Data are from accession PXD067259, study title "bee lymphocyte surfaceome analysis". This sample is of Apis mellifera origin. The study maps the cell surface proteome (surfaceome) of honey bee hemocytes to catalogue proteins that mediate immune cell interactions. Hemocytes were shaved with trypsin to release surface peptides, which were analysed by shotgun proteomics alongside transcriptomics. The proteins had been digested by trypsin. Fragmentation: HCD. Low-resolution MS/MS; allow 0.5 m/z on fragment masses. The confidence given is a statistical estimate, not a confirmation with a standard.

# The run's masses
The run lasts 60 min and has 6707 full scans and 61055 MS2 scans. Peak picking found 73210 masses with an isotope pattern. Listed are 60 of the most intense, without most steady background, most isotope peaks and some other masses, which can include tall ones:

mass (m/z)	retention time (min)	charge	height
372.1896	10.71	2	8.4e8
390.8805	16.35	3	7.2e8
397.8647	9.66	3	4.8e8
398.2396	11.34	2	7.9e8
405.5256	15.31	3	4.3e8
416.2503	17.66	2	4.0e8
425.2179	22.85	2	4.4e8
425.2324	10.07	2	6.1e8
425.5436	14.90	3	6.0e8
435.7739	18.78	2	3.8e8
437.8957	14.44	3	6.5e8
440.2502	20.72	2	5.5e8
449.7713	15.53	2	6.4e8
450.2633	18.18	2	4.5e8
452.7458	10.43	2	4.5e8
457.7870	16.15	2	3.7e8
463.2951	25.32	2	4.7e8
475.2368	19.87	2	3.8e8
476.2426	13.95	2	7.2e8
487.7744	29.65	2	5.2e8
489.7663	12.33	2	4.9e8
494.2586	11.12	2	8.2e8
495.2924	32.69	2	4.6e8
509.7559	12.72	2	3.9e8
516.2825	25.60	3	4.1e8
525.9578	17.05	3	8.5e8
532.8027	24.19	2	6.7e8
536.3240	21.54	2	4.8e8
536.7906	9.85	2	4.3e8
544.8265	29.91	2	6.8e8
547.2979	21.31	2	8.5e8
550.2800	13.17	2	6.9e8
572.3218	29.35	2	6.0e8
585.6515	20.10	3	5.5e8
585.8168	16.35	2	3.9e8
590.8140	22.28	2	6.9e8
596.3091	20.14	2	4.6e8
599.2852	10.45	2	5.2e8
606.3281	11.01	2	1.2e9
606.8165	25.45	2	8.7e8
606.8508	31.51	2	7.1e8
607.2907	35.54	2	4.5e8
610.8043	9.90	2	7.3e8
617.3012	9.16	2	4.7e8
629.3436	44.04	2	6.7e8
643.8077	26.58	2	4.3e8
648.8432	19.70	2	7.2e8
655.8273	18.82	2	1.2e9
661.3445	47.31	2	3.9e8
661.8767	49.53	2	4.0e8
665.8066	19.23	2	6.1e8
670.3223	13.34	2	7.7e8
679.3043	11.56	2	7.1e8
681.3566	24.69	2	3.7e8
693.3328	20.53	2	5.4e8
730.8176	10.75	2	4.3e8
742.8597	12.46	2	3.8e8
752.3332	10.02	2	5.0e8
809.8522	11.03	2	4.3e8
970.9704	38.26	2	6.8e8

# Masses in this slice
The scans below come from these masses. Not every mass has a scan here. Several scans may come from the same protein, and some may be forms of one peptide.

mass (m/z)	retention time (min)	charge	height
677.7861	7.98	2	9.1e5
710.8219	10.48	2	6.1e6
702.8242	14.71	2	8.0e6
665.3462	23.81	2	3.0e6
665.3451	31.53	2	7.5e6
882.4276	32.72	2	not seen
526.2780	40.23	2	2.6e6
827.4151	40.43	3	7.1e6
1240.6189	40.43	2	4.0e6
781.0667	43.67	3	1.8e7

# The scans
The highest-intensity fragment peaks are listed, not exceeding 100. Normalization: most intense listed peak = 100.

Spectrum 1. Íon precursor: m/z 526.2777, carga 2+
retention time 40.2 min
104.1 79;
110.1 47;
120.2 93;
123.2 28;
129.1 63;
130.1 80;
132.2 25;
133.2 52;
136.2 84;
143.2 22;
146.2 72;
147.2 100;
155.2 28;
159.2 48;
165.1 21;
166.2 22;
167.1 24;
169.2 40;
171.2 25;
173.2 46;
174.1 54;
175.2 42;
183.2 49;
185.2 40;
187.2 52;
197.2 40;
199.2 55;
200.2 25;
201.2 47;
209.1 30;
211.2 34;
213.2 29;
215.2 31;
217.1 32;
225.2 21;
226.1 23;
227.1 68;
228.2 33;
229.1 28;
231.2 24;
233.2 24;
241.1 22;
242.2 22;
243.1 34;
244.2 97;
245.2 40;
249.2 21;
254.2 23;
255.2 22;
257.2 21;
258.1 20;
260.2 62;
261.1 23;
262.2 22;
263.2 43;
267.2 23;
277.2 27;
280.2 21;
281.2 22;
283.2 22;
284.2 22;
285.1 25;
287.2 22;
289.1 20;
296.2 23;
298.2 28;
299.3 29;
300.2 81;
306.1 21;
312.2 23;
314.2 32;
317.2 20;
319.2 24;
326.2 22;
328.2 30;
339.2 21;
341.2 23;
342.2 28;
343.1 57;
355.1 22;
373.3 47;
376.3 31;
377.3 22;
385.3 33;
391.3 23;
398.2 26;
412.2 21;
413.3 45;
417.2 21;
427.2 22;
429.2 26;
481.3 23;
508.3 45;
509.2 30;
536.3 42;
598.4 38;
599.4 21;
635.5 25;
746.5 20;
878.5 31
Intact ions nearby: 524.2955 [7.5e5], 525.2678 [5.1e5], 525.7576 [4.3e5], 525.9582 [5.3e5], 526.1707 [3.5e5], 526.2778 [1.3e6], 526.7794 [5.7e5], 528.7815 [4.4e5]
Putative peptide: [Acetyl]-MDQVYLLK - secure, 99%
Fragment ions: 147.2 [y(1)] | 136.2 [immonium Y] | 104.1 [immonium M] | 146.2 [a(1)] | 129.1 [y(1)-H2O] | 260.2 [y(2)] | 174.1 [b(1)] | 373.3 [y(3)] | 536.3 [y(4)] | 878.5 [y(7)] | 635.5 [y(5)] | 417.2 [b(3)] | 289.1 [b(2)]

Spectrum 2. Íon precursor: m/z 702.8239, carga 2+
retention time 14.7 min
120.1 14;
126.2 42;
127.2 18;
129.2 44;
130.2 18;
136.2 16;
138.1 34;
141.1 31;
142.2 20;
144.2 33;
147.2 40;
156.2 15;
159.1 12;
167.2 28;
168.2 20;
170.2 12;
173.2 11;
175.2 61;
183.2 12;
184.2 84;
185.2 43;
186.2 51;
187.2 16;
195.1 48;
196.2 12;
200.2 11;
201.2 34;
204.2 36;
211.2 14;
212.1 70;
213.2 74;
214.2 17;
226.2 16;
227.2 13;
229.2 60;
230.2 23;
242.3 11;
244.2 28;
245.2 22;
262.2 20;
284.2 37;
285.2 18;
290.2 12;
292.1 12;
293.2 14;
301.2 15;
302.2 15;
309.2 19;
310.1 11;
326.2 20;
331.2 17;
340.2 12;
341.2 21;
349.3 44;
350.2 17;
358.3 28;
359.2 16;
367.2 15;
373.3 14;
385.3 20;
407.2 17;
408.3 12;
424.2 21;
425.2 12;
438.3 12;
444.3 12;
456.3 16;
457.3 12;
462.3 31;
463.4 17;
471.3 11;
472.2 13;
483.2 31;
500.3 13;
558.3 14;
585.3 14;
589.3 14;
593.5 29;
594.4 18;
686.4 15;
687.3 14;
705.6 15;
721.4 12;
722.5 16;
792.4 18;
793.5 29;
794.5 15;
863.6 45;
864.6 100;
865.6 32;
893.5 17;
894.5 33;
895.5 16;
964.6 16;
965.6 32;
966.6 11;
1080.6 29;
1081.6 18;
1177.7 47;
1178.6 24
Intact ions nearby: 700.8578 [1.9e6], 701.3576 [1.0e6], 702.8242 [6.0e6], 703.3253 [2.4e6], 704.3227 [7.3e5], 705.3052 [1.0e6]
Putative peptide: NNPDATAQMLSDK - secure, 99%
Fragment ions: 212.1 [b(2)-NH3] | 229.2 [b(2)] | 349.3 [y(3)] | 129.2 [y(1)-H2O] | 147.2 [y(1)] | 201.2 [a(2)] | 462.3 [y(4)] | 593.5 [y(5)] | 244.2 [y(2)-H2O] | 424.2 [b(4)-NH3] | 262.2 [y(2)] | 326.2 [b(3)] | 309.2 [b(3)-NH3] | 792.4 [y(7)] | 893.5 [y(8)] | 331.2 [y(3)-H2O] | 964.6 [y(9)] | 211.2 [b(2)-H2O] | 721.4 [y(6)] | 444.3 [y(4)-H2O]

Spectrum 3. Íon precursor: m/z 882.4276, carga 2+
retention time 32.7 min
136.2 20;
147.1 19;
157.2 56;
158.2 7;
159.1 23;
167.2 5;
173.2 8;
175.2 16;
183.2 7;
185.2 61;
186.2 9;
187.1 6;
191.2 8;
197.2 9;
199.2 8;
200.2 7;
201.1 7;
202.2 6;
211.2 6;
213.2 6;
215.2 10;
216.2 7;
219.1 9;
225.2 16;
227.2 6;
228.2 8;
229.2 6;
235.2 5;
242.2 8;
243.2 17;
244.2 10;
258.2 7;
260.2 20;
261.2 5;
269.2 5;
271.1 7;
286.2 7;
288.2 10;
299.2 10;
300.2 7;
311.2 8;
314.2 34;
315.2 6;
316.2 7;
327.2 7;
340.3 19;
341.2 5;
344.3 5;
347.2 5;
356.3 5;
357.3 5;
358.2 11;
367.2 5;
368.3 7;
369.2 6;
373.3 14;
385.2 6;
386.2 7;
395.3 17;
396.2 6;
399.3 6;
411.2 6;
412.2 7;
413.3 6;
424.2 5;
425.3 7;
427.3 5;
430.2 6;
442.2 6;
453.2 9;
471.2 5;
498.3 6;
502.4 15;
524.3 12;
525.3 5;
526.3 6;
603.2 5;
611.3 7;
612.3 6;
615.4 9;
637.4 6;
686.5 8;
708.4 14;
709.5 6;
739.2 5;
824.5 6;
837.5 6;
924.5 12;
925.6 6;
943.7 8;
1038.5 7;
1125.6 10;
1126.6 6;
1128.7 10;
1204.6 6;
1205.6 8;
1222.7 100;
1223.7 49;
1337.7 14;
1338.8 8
Putative peptide: ALELDPSNSEALEGYR - secure, 99%
Fragment ions: 1222.7 [y(11)] | 185.2 [b(2)] | 157.2 [a(2)] | 1223.7 [y(11) 13C] | 314.2 [b(3)] | 136.2 [immonium Y] | 395.3 [y(3)] | 175.2 [y(1)] | 708.4 [b(7)-H2O or y(6)] | 1337.7 [y(12)] | 524.3 [y(4) or b(5)-H2O] | 924.5 [y(8)] | 1125.6 [y(10)] | 1338.8 [y(12) 13C] | 1205.6 [y(11)-NH3] | 286.2 [a(3)] | 611.3 [a(6)] | 837.5 [y(7)] | 637.4 [y(5)] | 1204.6 [y(11)-H2O] | 1126.6 [y(10) 13C] | 925.6 [y(8) 13C] | 396.2 [y(3) 13C] | 399.3 [a(4)] | 427.3 [b(4)] | 167.2 [b(2)-H2O]

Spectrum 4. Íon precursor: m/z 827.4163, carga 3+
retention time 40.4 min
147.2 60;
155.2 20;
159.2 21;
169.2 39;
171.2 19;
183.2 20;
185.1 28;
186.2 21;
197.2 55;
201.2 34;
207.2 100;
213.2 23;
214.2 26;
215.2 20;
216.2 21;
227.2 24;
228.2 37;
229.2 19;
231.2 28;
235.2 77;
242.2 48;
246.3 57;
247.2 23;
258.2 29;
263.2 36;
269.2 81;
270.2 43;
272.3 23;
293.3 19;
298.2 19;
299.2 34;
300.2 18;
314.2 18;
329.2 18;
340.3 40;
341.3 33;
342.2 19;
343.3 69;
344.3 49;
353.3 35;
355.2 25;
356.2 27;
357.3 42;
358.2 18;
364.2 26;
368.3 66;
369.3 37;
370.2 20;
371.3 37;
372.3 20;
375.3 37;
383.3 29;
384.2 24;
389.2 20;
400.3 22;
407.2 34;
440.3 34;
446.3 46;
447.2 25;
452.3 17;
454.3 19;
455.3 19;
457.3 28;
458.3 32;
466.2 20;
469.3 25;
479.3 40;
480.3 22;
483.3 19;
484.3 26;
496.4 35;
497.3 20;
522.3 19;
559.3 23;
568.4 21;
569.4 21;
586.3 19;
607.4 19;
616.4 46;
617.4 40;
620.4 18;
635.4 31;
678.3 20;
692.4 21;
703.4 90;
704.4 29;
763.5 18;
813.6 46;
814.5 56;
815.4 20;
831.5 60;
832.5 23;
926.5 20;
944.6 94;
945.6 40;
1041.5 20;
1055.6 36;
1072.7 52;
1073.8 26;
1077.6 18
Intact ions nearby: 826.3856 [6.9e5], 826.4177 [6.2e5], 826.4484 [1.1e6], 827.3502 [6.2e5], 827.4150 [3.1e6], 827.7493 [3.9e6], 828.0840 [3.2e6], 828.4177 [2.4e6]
Putative peptide: AYETGLQYDPGNVQLQSGLAEVK - secure, 99%
Fragment ions: 207.2 [a(2)] | 944.6 [y(9)] | 703.4 [y(7)] | 235.2 [b(2)] | 147.2 [y(1)] | 831.5 [y(8)] | 246.3 [y(2)] | 1072.7 [y(10)] | 446.3 [y(4)] | 616.4 [y(6)] | 945.6 [y(9) 13C] | 228.2 [y(2)-H2O] | 375.3 [y(3)] | 635.4 [b(6)] | 704.4 [y(7) 13C] | 364.2 [b(3)] | 1073.8 [y(10) 13C] | 832.5 [y(8) 13C] | 559.3 [y(5)] | 926.5 [b(8) or y(9)-H2O] | 1041.5 [b(9)] | 607.4 [a(6)] | 586.3 [y(11)++] | 522.3 [b(5)] | 763.5 [b(7)]

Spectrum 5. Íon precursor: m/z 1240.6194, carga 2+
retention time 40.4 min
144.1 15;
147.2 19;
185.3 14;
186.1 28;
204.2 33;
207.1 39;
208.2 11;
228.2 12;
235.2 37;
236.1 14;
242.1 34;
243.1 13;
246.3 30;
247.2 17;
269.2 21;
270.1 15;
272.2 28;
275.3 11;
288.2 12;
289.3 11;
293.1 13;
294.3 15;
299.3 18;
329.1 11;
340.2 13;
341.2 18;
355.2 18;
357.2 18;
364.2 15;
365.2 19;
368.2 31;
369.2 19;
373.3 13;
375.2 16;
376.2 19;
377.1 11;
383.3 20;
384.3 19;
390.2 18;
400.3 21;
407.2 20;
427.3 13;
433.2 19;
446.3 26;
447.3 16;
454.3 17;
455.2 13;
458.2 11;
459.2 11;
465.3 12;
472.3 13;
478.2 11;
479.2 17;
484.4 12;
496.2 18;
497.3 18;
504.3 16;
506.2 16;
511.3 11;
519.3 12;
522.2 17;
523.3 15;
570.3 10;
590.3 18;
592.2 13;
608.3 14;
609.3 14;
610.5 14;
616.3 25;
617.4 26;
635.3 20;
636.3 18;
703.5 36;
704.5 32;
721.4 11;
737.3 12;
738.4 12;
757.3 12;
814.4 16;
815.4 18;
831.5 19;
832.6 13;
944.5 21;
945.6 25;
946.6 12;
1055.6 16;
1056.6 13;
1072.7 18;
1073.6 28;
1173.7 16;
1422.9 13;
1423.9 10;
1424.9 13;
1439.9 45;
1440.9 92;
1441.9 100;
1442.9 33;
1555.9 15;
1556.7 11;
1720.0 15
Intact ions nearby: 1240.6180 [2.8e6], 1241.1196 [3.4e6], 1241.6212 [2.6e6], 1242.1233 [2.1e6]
The same neutral mass as scan 4, in a different charge state and at about the same time. Recurring here: scan 4's y(2), y(3), y(4), y(6), y(7), y(8), y(9) and y(10).
Putative peptide: AYETGLQYDPGNVQLQSGLAEVK - secure, 99%
Fragment ions: 1439.9 [y(14)] | 207.1 [a(2)] | 235.2 [b(2)] | 703.5 [y(7)] | 246.3 [y(2)] | 446.3 [y(4)] | 617.4 [b(6)-H2O] | 616.3 [y(6)] | 944.5 [y(9)] | 635.3 [b(6)] | 147.2 [y(1)] | 831.5 [y(8)] | 357.2 [y(3)-H2O] | 1072.7 [y(10)] | 522.2 [b(5)] | 375.2 [y(3)] | 814.4 [y(8)-NH3] | 504.3 [b(5)-H2O] | 1055.6 [y(10)-NH3] | 364.2 [b(3)] | 832.6 [y(8) 13C] | 1056.6 [y(10)-NH3 13C] | 465.3 [b(4)] | 228.2 [y(2)-H2O]

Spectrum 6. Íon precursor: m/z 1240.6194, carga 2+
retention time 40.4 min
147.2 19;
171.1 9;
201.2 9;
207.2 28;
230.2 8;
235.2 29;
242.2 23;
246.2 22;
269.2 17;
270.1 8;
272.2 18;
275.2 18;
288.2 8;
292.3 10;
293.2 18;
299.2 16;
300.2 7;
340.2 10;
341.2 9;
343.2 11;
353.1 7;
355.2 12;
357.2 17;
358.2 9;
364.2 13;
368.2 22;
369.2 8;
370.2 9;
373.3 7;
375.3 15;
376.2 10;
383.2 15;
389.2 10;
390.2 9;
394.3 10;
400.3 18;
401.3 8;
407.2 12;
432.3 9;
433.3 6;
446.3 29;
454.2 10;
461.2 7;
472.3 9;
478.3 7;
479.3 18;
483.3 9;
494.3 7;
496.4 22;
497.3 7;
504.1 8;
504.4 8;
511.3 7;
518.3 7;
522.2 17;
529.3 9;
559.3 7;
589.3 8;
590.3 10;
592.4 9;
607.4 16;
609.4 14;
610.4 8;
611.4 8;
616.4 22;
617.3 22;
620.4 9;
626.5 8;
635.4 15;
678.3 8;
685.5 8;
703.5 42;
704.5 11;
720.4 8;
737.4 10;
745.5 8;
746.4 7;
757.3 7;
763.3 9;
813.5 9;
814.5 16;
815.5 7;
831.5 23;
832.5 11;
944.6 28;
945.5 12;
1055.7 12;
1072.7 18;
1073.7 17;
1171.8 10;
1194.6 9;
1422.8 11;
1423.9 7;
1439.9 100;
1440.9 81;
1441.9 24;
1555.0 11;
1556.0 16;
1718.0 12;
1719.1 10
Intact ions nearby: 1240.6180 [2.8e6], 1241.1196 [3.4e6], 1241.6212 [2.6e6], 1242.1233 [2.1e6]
The same precursor as scan 5 and at about the same time. The peaks in common include that scan's y(3), y(4), y(6), y(7), y(8), y(9), y(10) and y(14).
Putative peptide: AYETGLQYDPGNVQLQSGLAEVK - secure, 99%
Fragment ions: 1439.9 [y(14)] | 1440.9 [y(14) 13C] | 703.5 [y(7)] | 235.2 [b(2)] | 446.3 [y(4)] | 207.2 [a(2)] | 944.6 [y(9)] | 831.5 [y(8)] | 616.4 [y(6)] | 246.2 [y(2)] | 147.2 [y(1)] | 1072.7 [y(10)] | 522.2 [b(5)] | 607.4 [a(6)] | 814.5 [y(8)-NH3] | 635.4 [b(6)] | 375.3 [y(3)] | 364.2 [b(3)] | 945.5 [y(9) 13C] | 1718.0 [y(16)] | 1055.7 [y(10)-NH3] | 1422.8 [y(14)-NH3] | 704.5 [y(7) 13C] | 1555.0 [y(15)] | 832.5 [y(8) 13C] | 1171.8 [y(11)] | 1719.1 [y(16) 13C] | 813.5 [y(8)-H2O] | 763.3 [b(7)] | 745.5 [b(7)-H2O] | 685.5 [y(7)-H2O] | 720.4 [y(14)++] | 504.4 [b(5)-H2O] | 559.3 [y(5)] | 1423.9 [y(14)-NH3 13C] | 815.5 [y(8)-NH3 13C] | 494.3 [a(5)]

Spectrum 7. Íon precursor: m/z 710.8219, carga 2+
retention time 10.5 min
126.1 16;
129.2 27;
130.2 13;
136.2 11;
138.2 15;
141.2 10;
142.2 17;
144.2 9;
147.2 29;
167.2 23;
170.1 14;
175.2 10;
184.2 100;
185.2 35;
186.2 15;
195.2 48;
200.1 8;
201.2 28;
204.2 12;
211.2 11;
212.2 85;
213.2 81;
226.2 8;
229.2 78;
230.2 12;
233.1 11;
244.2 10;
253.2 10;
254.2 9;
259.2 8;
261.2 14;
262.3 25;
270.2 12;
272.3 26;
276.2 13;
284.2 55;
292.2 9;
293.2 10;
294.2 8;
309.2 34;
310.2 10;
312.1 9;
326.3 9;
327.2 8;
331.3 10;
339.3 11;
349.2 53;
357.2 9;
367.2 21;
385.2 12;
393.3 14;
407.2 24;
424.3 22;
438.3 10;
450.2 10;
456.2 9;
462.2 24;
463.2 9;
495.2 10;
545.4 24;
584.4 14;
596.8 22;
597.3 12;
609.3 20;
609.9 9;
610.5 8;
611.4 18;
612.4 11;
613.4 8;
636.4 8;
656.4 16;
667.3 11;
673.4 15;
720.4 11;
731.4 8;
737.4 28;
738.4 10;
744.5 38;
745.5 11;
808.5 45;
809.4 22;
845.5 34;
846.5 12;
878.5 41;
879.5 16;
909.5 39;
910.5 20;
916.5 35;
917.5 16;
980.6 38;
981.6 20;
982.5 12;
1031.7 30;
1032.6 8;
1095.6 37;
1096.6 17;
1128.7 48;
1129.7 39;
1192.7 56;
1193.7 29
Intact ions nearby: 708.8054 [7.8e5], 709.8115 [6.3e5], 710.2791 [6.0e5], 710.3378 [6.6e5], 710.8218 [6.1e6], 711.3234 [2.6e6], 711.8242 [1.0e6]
Relative to scan 2, this peptide measures about 16.00 Da heavier. Recurring here: scan 2's b(2), b(3), y(1), y(2), y(3) and y(4). Moved by the same mass: that scan's y(5) to 609.3, y(6) to 737.4, y(7) to 808.5, y(8) to 909.5, y(9) to 980.6.
Putative peptide: NNPDATAQM[Oxidation]LSDK - secure, 99%
Fragment ions: 212.2 [b(2)-NH3] | 229.2 [b(2)] | 1192.7 [y(11)] | 349.2 [y(3)] | 808.5 [y(7)] | 909.5 [y(8)] | 980.6 [y(9)] | 1095.6 [y(10)] | 309.2 [b(3)-NH3] | 147.2 [y(1)] | 1193.7 [y(11) 13C] | 737.4 [y(6)] | 201.2 [a(2)] | 129.2 [y(1)-H2O] | 262.3 [y(2)] | 462.2 [y(4)] | 809.4 [y(7) 13C] | 424.3 [b(4)-NH3] | 609.3 [y(5)] | 981.6 [y(9) 13C] | 910.5 [y(8) 13C] | 1096.6 [y(10) 13C] | 667.3 [b(7)-NH3] | 720.4 [y(6)-NH3] | 211.2 [b(2)-H2O] | 495.2 [b(5)-NH3] | 331.3 [y(3)-H2O] | 738.4 [y(6) 13C] | 244.2 [y(2)-H2O] | 326.3 [b(3)] | 463.2 [y(4) 13C]

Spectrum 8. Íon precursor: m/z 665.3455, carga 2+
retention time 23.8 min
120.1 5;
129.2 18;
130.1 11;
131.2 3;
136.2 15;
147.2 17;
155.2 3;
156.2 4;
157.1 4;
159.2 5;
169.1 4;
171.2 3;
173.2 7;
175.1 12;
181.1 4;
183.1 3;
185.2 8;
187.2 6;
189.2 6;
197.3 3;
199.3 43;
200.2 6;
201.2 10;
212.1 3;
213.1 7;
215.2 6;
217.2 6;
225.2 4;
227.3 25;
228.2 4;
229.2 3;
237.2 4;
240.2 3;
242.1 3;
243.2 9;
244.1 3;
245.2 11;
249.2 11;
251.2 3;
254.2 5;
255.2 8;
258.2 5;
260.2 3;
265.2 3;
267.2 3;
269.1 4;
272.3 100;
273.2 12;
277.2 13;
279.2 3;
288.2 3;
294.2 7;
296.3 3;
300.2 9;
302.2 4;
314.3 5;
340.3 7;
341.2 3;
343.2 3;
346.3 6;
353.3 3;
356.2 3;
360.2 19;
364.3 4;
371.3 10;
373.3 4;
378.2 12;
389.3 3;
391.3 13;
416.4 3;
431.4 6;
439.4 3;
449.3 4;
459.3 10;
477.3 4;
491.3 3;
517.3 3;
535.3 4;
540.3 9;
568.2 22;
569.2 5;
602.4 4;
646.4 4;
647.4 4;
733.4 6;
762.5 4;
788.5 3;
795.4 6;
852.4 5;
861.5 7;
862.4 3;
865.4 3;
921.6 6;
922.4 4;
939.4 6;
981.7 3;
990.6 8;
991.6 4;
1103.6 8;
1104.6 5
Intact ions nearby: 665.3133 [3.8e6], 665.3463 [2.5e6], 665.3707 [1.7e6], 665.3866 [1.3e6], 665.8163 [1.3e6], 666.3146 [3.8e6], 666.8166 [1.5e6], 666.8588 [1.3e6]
Putative peptide: LILEQMQSDPR - probable, 90%
Fragment ions: 272.3 [y(2)] | 199.3 [a(2)] | 227.3 [b(2)] | 175.1 [y(1)] | 1103.6 [y(9)] | 255.2 [y(2)-NH3] | 990.6 [y(8)] | 861.5 [y(7)] | 340.3 [b(3)] | 733.4 [y(6)] | 1104.6 [y(9) 13C] | 254.2 [y(2)-H2O] | 602.4 [y(5)] | 157.1 [y(1)-H2O] | 991.6 [y(8) 13C] | 862.4 [y(7) 13C]

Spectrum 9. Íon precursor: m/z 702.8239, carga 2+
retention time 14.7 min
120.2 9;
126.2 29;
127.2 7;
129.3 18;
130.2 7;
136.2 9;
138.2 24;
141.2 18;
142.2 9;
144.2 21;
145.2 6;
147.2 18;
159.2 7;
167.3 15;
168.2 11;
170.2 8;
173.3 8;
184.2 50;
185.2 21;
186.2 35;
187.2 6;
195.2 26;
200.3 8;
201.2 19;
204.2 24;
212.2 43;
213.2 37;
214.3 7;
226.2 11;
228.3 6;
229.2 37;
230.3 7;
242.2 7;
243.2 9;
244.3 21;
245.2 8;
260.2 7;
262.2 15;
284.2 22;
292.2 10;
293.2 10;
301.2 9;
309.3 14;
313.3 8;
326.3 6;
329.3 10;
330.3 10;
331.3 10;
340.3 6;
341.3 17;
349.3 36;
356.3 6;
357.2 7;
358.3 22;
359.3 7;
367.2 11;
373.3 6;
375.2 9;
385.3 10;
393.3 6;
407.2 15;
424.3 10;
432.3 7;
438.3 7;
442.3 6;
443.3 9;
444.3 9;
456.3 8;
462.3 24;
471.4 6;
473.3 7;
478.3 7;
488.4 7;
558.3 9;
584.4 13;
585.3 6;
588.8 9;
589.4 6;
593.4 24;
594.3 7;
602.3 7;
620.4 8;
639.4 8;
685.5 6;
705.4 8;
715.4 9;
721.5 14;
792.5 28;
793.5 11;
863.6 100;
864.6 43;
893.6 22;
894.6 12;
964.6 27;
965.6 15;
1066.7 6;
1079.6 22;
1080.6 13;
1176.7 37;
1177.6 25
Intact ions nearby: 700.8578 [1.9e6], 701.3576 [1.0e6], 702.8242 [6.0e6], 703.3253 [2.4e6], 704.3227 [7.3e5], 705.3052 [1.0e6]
The same precursor as scan 2 and at about the same time. Recurring here: scan 2's y(2), y(3), y(4), y(5), y(6), y(7), y(8) and y(9).
Putative peptide: NNPDATAQMLSDK - secure, 99%
Fragment ions: 212.2 [b(2)-NH3] | 1176.7 [y(11)] | 229.2 [b(2)] | 349.3 [y(3)] | 792.5 [y(7)] | 964.6 [y(9)] | 1177.6 [y(11) 13C] | 462.3 [y(4)] | 593.4 [y(5)] | 893.6 [y(8)] | 1079.6 [y(10)] | 244.3 [y(2)-H2O] | 201.2 [a(2)] | 147.2 [y(1)] | 129.3 [y(1)-H2O] | 965.6 [y(9) 13C] | 262.2 [y(2)] | 721.5 [y(6)] | 309.3 [b(3)-NH3] | 1080.6 [y(10) 13C] | 894.6 [y(8) 13C] | 793.5 [y(7) 13C] | 424.3 [b(4)-NH3] | 594.3 [y(5) 13C] | 326.3 [b(3)]

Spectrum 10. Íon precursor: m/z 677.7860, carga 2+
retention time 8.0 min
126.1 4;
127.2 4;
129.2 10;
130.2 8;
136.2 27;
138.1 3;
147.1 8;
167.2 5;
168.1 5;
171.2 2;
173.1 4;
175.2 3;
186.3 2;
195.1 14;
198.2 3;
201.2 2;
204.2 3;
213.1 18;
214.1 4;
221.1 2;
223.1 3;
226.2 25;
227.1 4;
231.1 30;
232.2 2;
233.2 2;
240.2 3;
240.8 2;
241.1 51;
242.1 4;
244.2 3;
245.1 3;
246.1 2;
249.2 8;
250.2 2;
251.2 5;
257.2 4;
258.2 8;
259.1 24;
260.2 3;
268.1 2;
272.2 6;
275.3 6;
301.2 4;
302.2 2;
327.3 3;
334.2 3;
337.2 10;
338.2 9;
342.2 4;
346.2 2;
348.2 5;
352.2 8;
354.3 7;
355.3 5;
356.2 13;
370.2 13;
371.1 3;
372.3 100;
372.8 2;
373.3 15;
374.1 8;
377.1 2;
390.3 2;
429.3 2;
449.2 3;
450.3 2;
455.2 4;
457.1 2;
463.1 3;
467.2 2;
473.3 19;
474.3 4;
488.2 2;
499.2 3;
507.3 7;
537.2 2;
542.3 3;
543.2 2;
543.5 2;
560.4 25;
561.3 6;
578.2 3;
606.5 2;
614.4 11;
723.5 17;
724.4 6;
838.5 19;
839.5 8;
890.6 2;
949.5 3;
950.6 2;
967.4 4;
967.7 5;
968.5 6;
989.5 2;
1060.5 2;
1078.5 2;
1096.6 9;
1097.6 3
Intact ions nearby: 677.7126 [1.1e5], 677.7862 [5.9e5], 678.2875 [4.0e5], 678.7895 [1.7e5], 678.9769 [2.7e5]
Putative peptide: EEEEDYSTPQK - secure, 99%
Fragment ions: 372.3 [y(3)] | 241.1 [b(2)-H2O] | 231.1 [a(2)] | 136.2 [immonium Y] | 560.4 [y(5)] | 259.1 [b(2)] | 838.5 [y(7)] | 473.3 [y(4)] | 723.5 [y(6)] | 370.2 [b(3)-H2O] | 129.2 [y(1)-H2O] | 1096.6 [y(9)] | 258.2 [y(2)-NH3] | 839.5 [y(7) 13C] | 147.1 [y(1)] | 354.3 [y(3)-H2O] | 275.3 [y(2)] | 724.4 [y(6) 13C] | 561.3 [y(5) 13C] | 257.2 [y(2)-H2O] | 474.3 [y(4) 13C] | 1097.6 [y(9) 13C] | 949.5 [y(8)-H2O] | 499.2 [b(4)-H2O] | 542.3 [y(5)-H2O] | 371.1 [b(3)-H2O 13C] | 1078.5 [y(9)-H2O] | 950.6 [y(8)-H2O 13C]

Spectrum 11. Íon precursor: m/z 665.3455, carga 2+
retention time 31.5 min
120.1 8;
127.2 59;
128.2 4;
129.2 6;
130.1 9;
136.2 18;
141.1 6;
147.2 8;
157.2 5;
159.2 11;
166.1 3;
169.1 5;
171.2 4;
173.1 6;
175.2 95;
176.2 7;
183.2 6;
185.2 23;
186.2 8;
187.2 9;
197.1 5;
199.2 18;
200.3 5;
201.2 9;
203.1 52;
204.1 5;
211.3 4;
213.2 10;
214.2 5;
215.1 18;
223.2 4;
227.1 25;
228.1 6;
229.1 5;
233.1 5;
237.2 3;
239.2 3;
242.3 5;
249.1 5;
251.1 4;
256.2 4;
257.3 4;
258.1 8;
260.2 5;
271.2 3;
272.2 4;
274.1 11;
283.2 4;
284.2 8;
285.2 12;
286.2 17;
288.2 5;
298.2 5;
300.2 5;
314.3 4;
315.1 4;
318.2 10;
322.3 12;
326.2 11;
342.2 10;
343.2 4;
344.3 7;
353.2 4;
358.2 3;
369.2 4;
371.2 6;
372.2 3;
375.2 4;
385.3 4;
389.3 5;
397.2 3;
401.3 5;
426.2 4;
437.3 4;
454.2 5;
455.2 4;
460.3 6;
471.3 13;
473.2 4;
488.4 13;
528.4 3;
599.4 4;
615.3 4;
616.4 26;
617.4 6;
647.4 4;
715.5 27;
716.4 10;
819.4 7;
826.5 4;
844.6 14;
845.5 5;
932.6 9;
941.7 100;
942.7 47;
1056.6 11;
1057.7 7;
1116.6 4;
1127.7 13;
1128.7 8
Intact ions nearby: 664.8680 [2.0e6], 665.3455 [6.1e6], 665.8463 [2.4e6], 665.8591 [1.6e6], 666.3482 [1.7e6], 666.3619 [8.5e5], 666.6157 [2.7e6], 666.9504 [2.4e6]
Putative peptide: AMADPEVQSILR - secure, 99%
Fragment ions: 941.7 [y(8)] | 175.2 [y(1) or a(2)] | 203.1 [b(2)] | 942.7 [y(8) 13C] | 715.5 [y(6)] | 616.4 [y(5)] | 185.2 [b(2)-H2O] | 844.6 [y(7)] | 1127.7 [y(10)] | 471.3 [y(4)-NH3 or y(8)++] | 488.4 [y(4)] | 274.1 [b(3)] | 1056.6 [y(9)] | 716.4 [y(6) 13C] | 1128.7 [y(10) 13C] | 1057.7 [y(9) 13C] | 617.4 [y(5) 13C] | 371.2 [b(4)-H2O] | 401.3 [y(3)] | 157.2 [y(1)-H2O] | 389.3 [b(4)] | 288.2 [y(2)] | 845.5 [y(7) 13C] | 599.4 [y(5)-NH3] | 615.3 [b(6)] | 826.5 [y(7)-H2O] | 256.2 [b(3)-H2O]

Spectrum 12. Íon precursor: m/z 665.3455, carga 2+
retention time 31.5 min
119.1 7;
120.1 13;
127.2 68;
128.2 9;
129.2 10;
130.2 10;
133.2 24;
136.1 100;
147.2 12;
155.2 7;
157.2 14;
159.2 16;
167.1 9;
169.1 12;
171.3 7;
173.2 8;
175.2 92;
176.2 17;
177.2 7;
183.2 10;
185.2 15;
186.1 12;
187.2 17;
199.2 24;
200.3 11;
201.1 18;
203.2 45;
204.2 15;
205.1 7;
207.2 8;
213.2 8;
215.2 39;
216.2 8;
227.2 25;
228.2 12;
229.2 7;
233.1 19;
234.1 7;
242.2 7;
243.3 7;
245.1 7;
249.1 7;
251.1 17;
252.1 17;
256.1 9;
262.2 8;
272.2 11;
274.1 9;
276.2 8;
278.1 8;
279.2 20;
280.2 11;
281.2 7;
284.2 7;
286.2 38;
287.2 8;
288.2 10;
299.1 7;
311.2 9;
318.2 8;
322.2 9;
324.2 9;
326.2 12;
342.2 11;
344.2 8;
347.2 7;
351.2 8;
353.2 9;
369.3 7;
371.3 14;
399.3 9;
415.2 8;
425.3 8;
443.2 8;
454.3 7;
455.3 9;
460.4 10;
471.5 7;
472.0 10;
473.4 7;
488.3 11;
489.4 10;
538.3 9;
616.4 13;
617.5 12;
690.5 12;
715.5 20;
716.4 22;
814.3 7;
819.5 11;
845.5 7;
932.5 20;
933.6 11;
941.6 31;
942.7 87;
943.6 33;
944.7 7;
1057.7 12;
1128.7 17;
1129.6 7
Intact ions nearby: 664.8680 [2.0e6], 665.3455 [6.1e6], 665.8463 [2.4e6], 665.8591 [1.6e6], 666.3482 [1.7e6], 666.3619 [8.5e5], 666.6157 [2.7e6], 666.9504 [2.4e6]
The same precursor as scan 11 and at about the same time. Shared peaks include that scan's b(2), b(3), y(2), y(4), y(5), y(6) and y(8).
Putative peptide: AMADPEVQSILR - probable, 90%
Fragment ions: 175.2 [y(1) or a(2)] | 203.2 [b(2)] | 941.6 [y(8)] | 715.5 [y(6)] | 185.2 [b(2)-H2O] | 371.3 [b(4)-H2O] | 157.2 [y(1)-H2O] | 616.4 [y(5)] | 488.3 [y(4)] | 288.2 [y(2)] | 274.1 [b(3)] | 256.1 [b(3)-H2O] | 814.3 [a(8)]

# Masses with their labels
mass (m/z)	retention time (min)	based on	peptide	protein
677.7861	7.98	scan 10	EEEEDYSTPQK	Stress-induced-phosphoprotein 1 (A0A7M7GZZ4)
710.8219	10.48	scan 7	NNPDATAQM[Oxidation]LSDK	Stress-induced-phosphoprotein 1 (A0A7M7GZZ4)
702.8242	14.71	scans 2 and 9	NNPDATAQMLSDK	Stress-induced-phosphoprotein 1 (A0A7M7GZZ4)
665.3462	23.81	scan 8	LILEQMQSDPR	Stress-induced-phosphoprotein 1 (A0A7M7GZZ4)
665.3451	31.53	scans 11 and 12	AMADPEVQSILR	Stress-induced-phosphoprotein 1 (A0A7M7GZZ4)
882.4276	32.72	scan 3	ALELDPSNSEALEGYR	Stress-induced-phosphoprotein 1 (A0A7M7GZZ4)
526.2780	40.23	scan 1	[Acetyl]-MDQVYLLK	Stress-induced-phosphoprotein 1 (A0A7M7GZZ4)
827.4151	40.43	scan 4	AYETGLQYDPGNVQLQSGLAEVK	Stress-induced-phosphoprotein 1 (A0A7M7GZZ4)
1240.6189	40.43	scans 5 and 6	AYETGLQYDPGNVQLQSGLAEVK	Stress-induced-phosphoprotein 1 (A0A7M7GZZ4)
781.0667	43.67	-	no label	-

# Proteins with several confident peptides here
- Scans 1, 2, 3, 4, 5, 6, 7, 8, 9, 10, 11 and 12: 7 peptides of Stress-induced-phosphoprotein 1 (102656934, A0A7M7GZZ4). These scans cover residues 1-8, 94-116, 159-171, 212-222, 453-468, 485-496 and 502-512 of its 539 residues.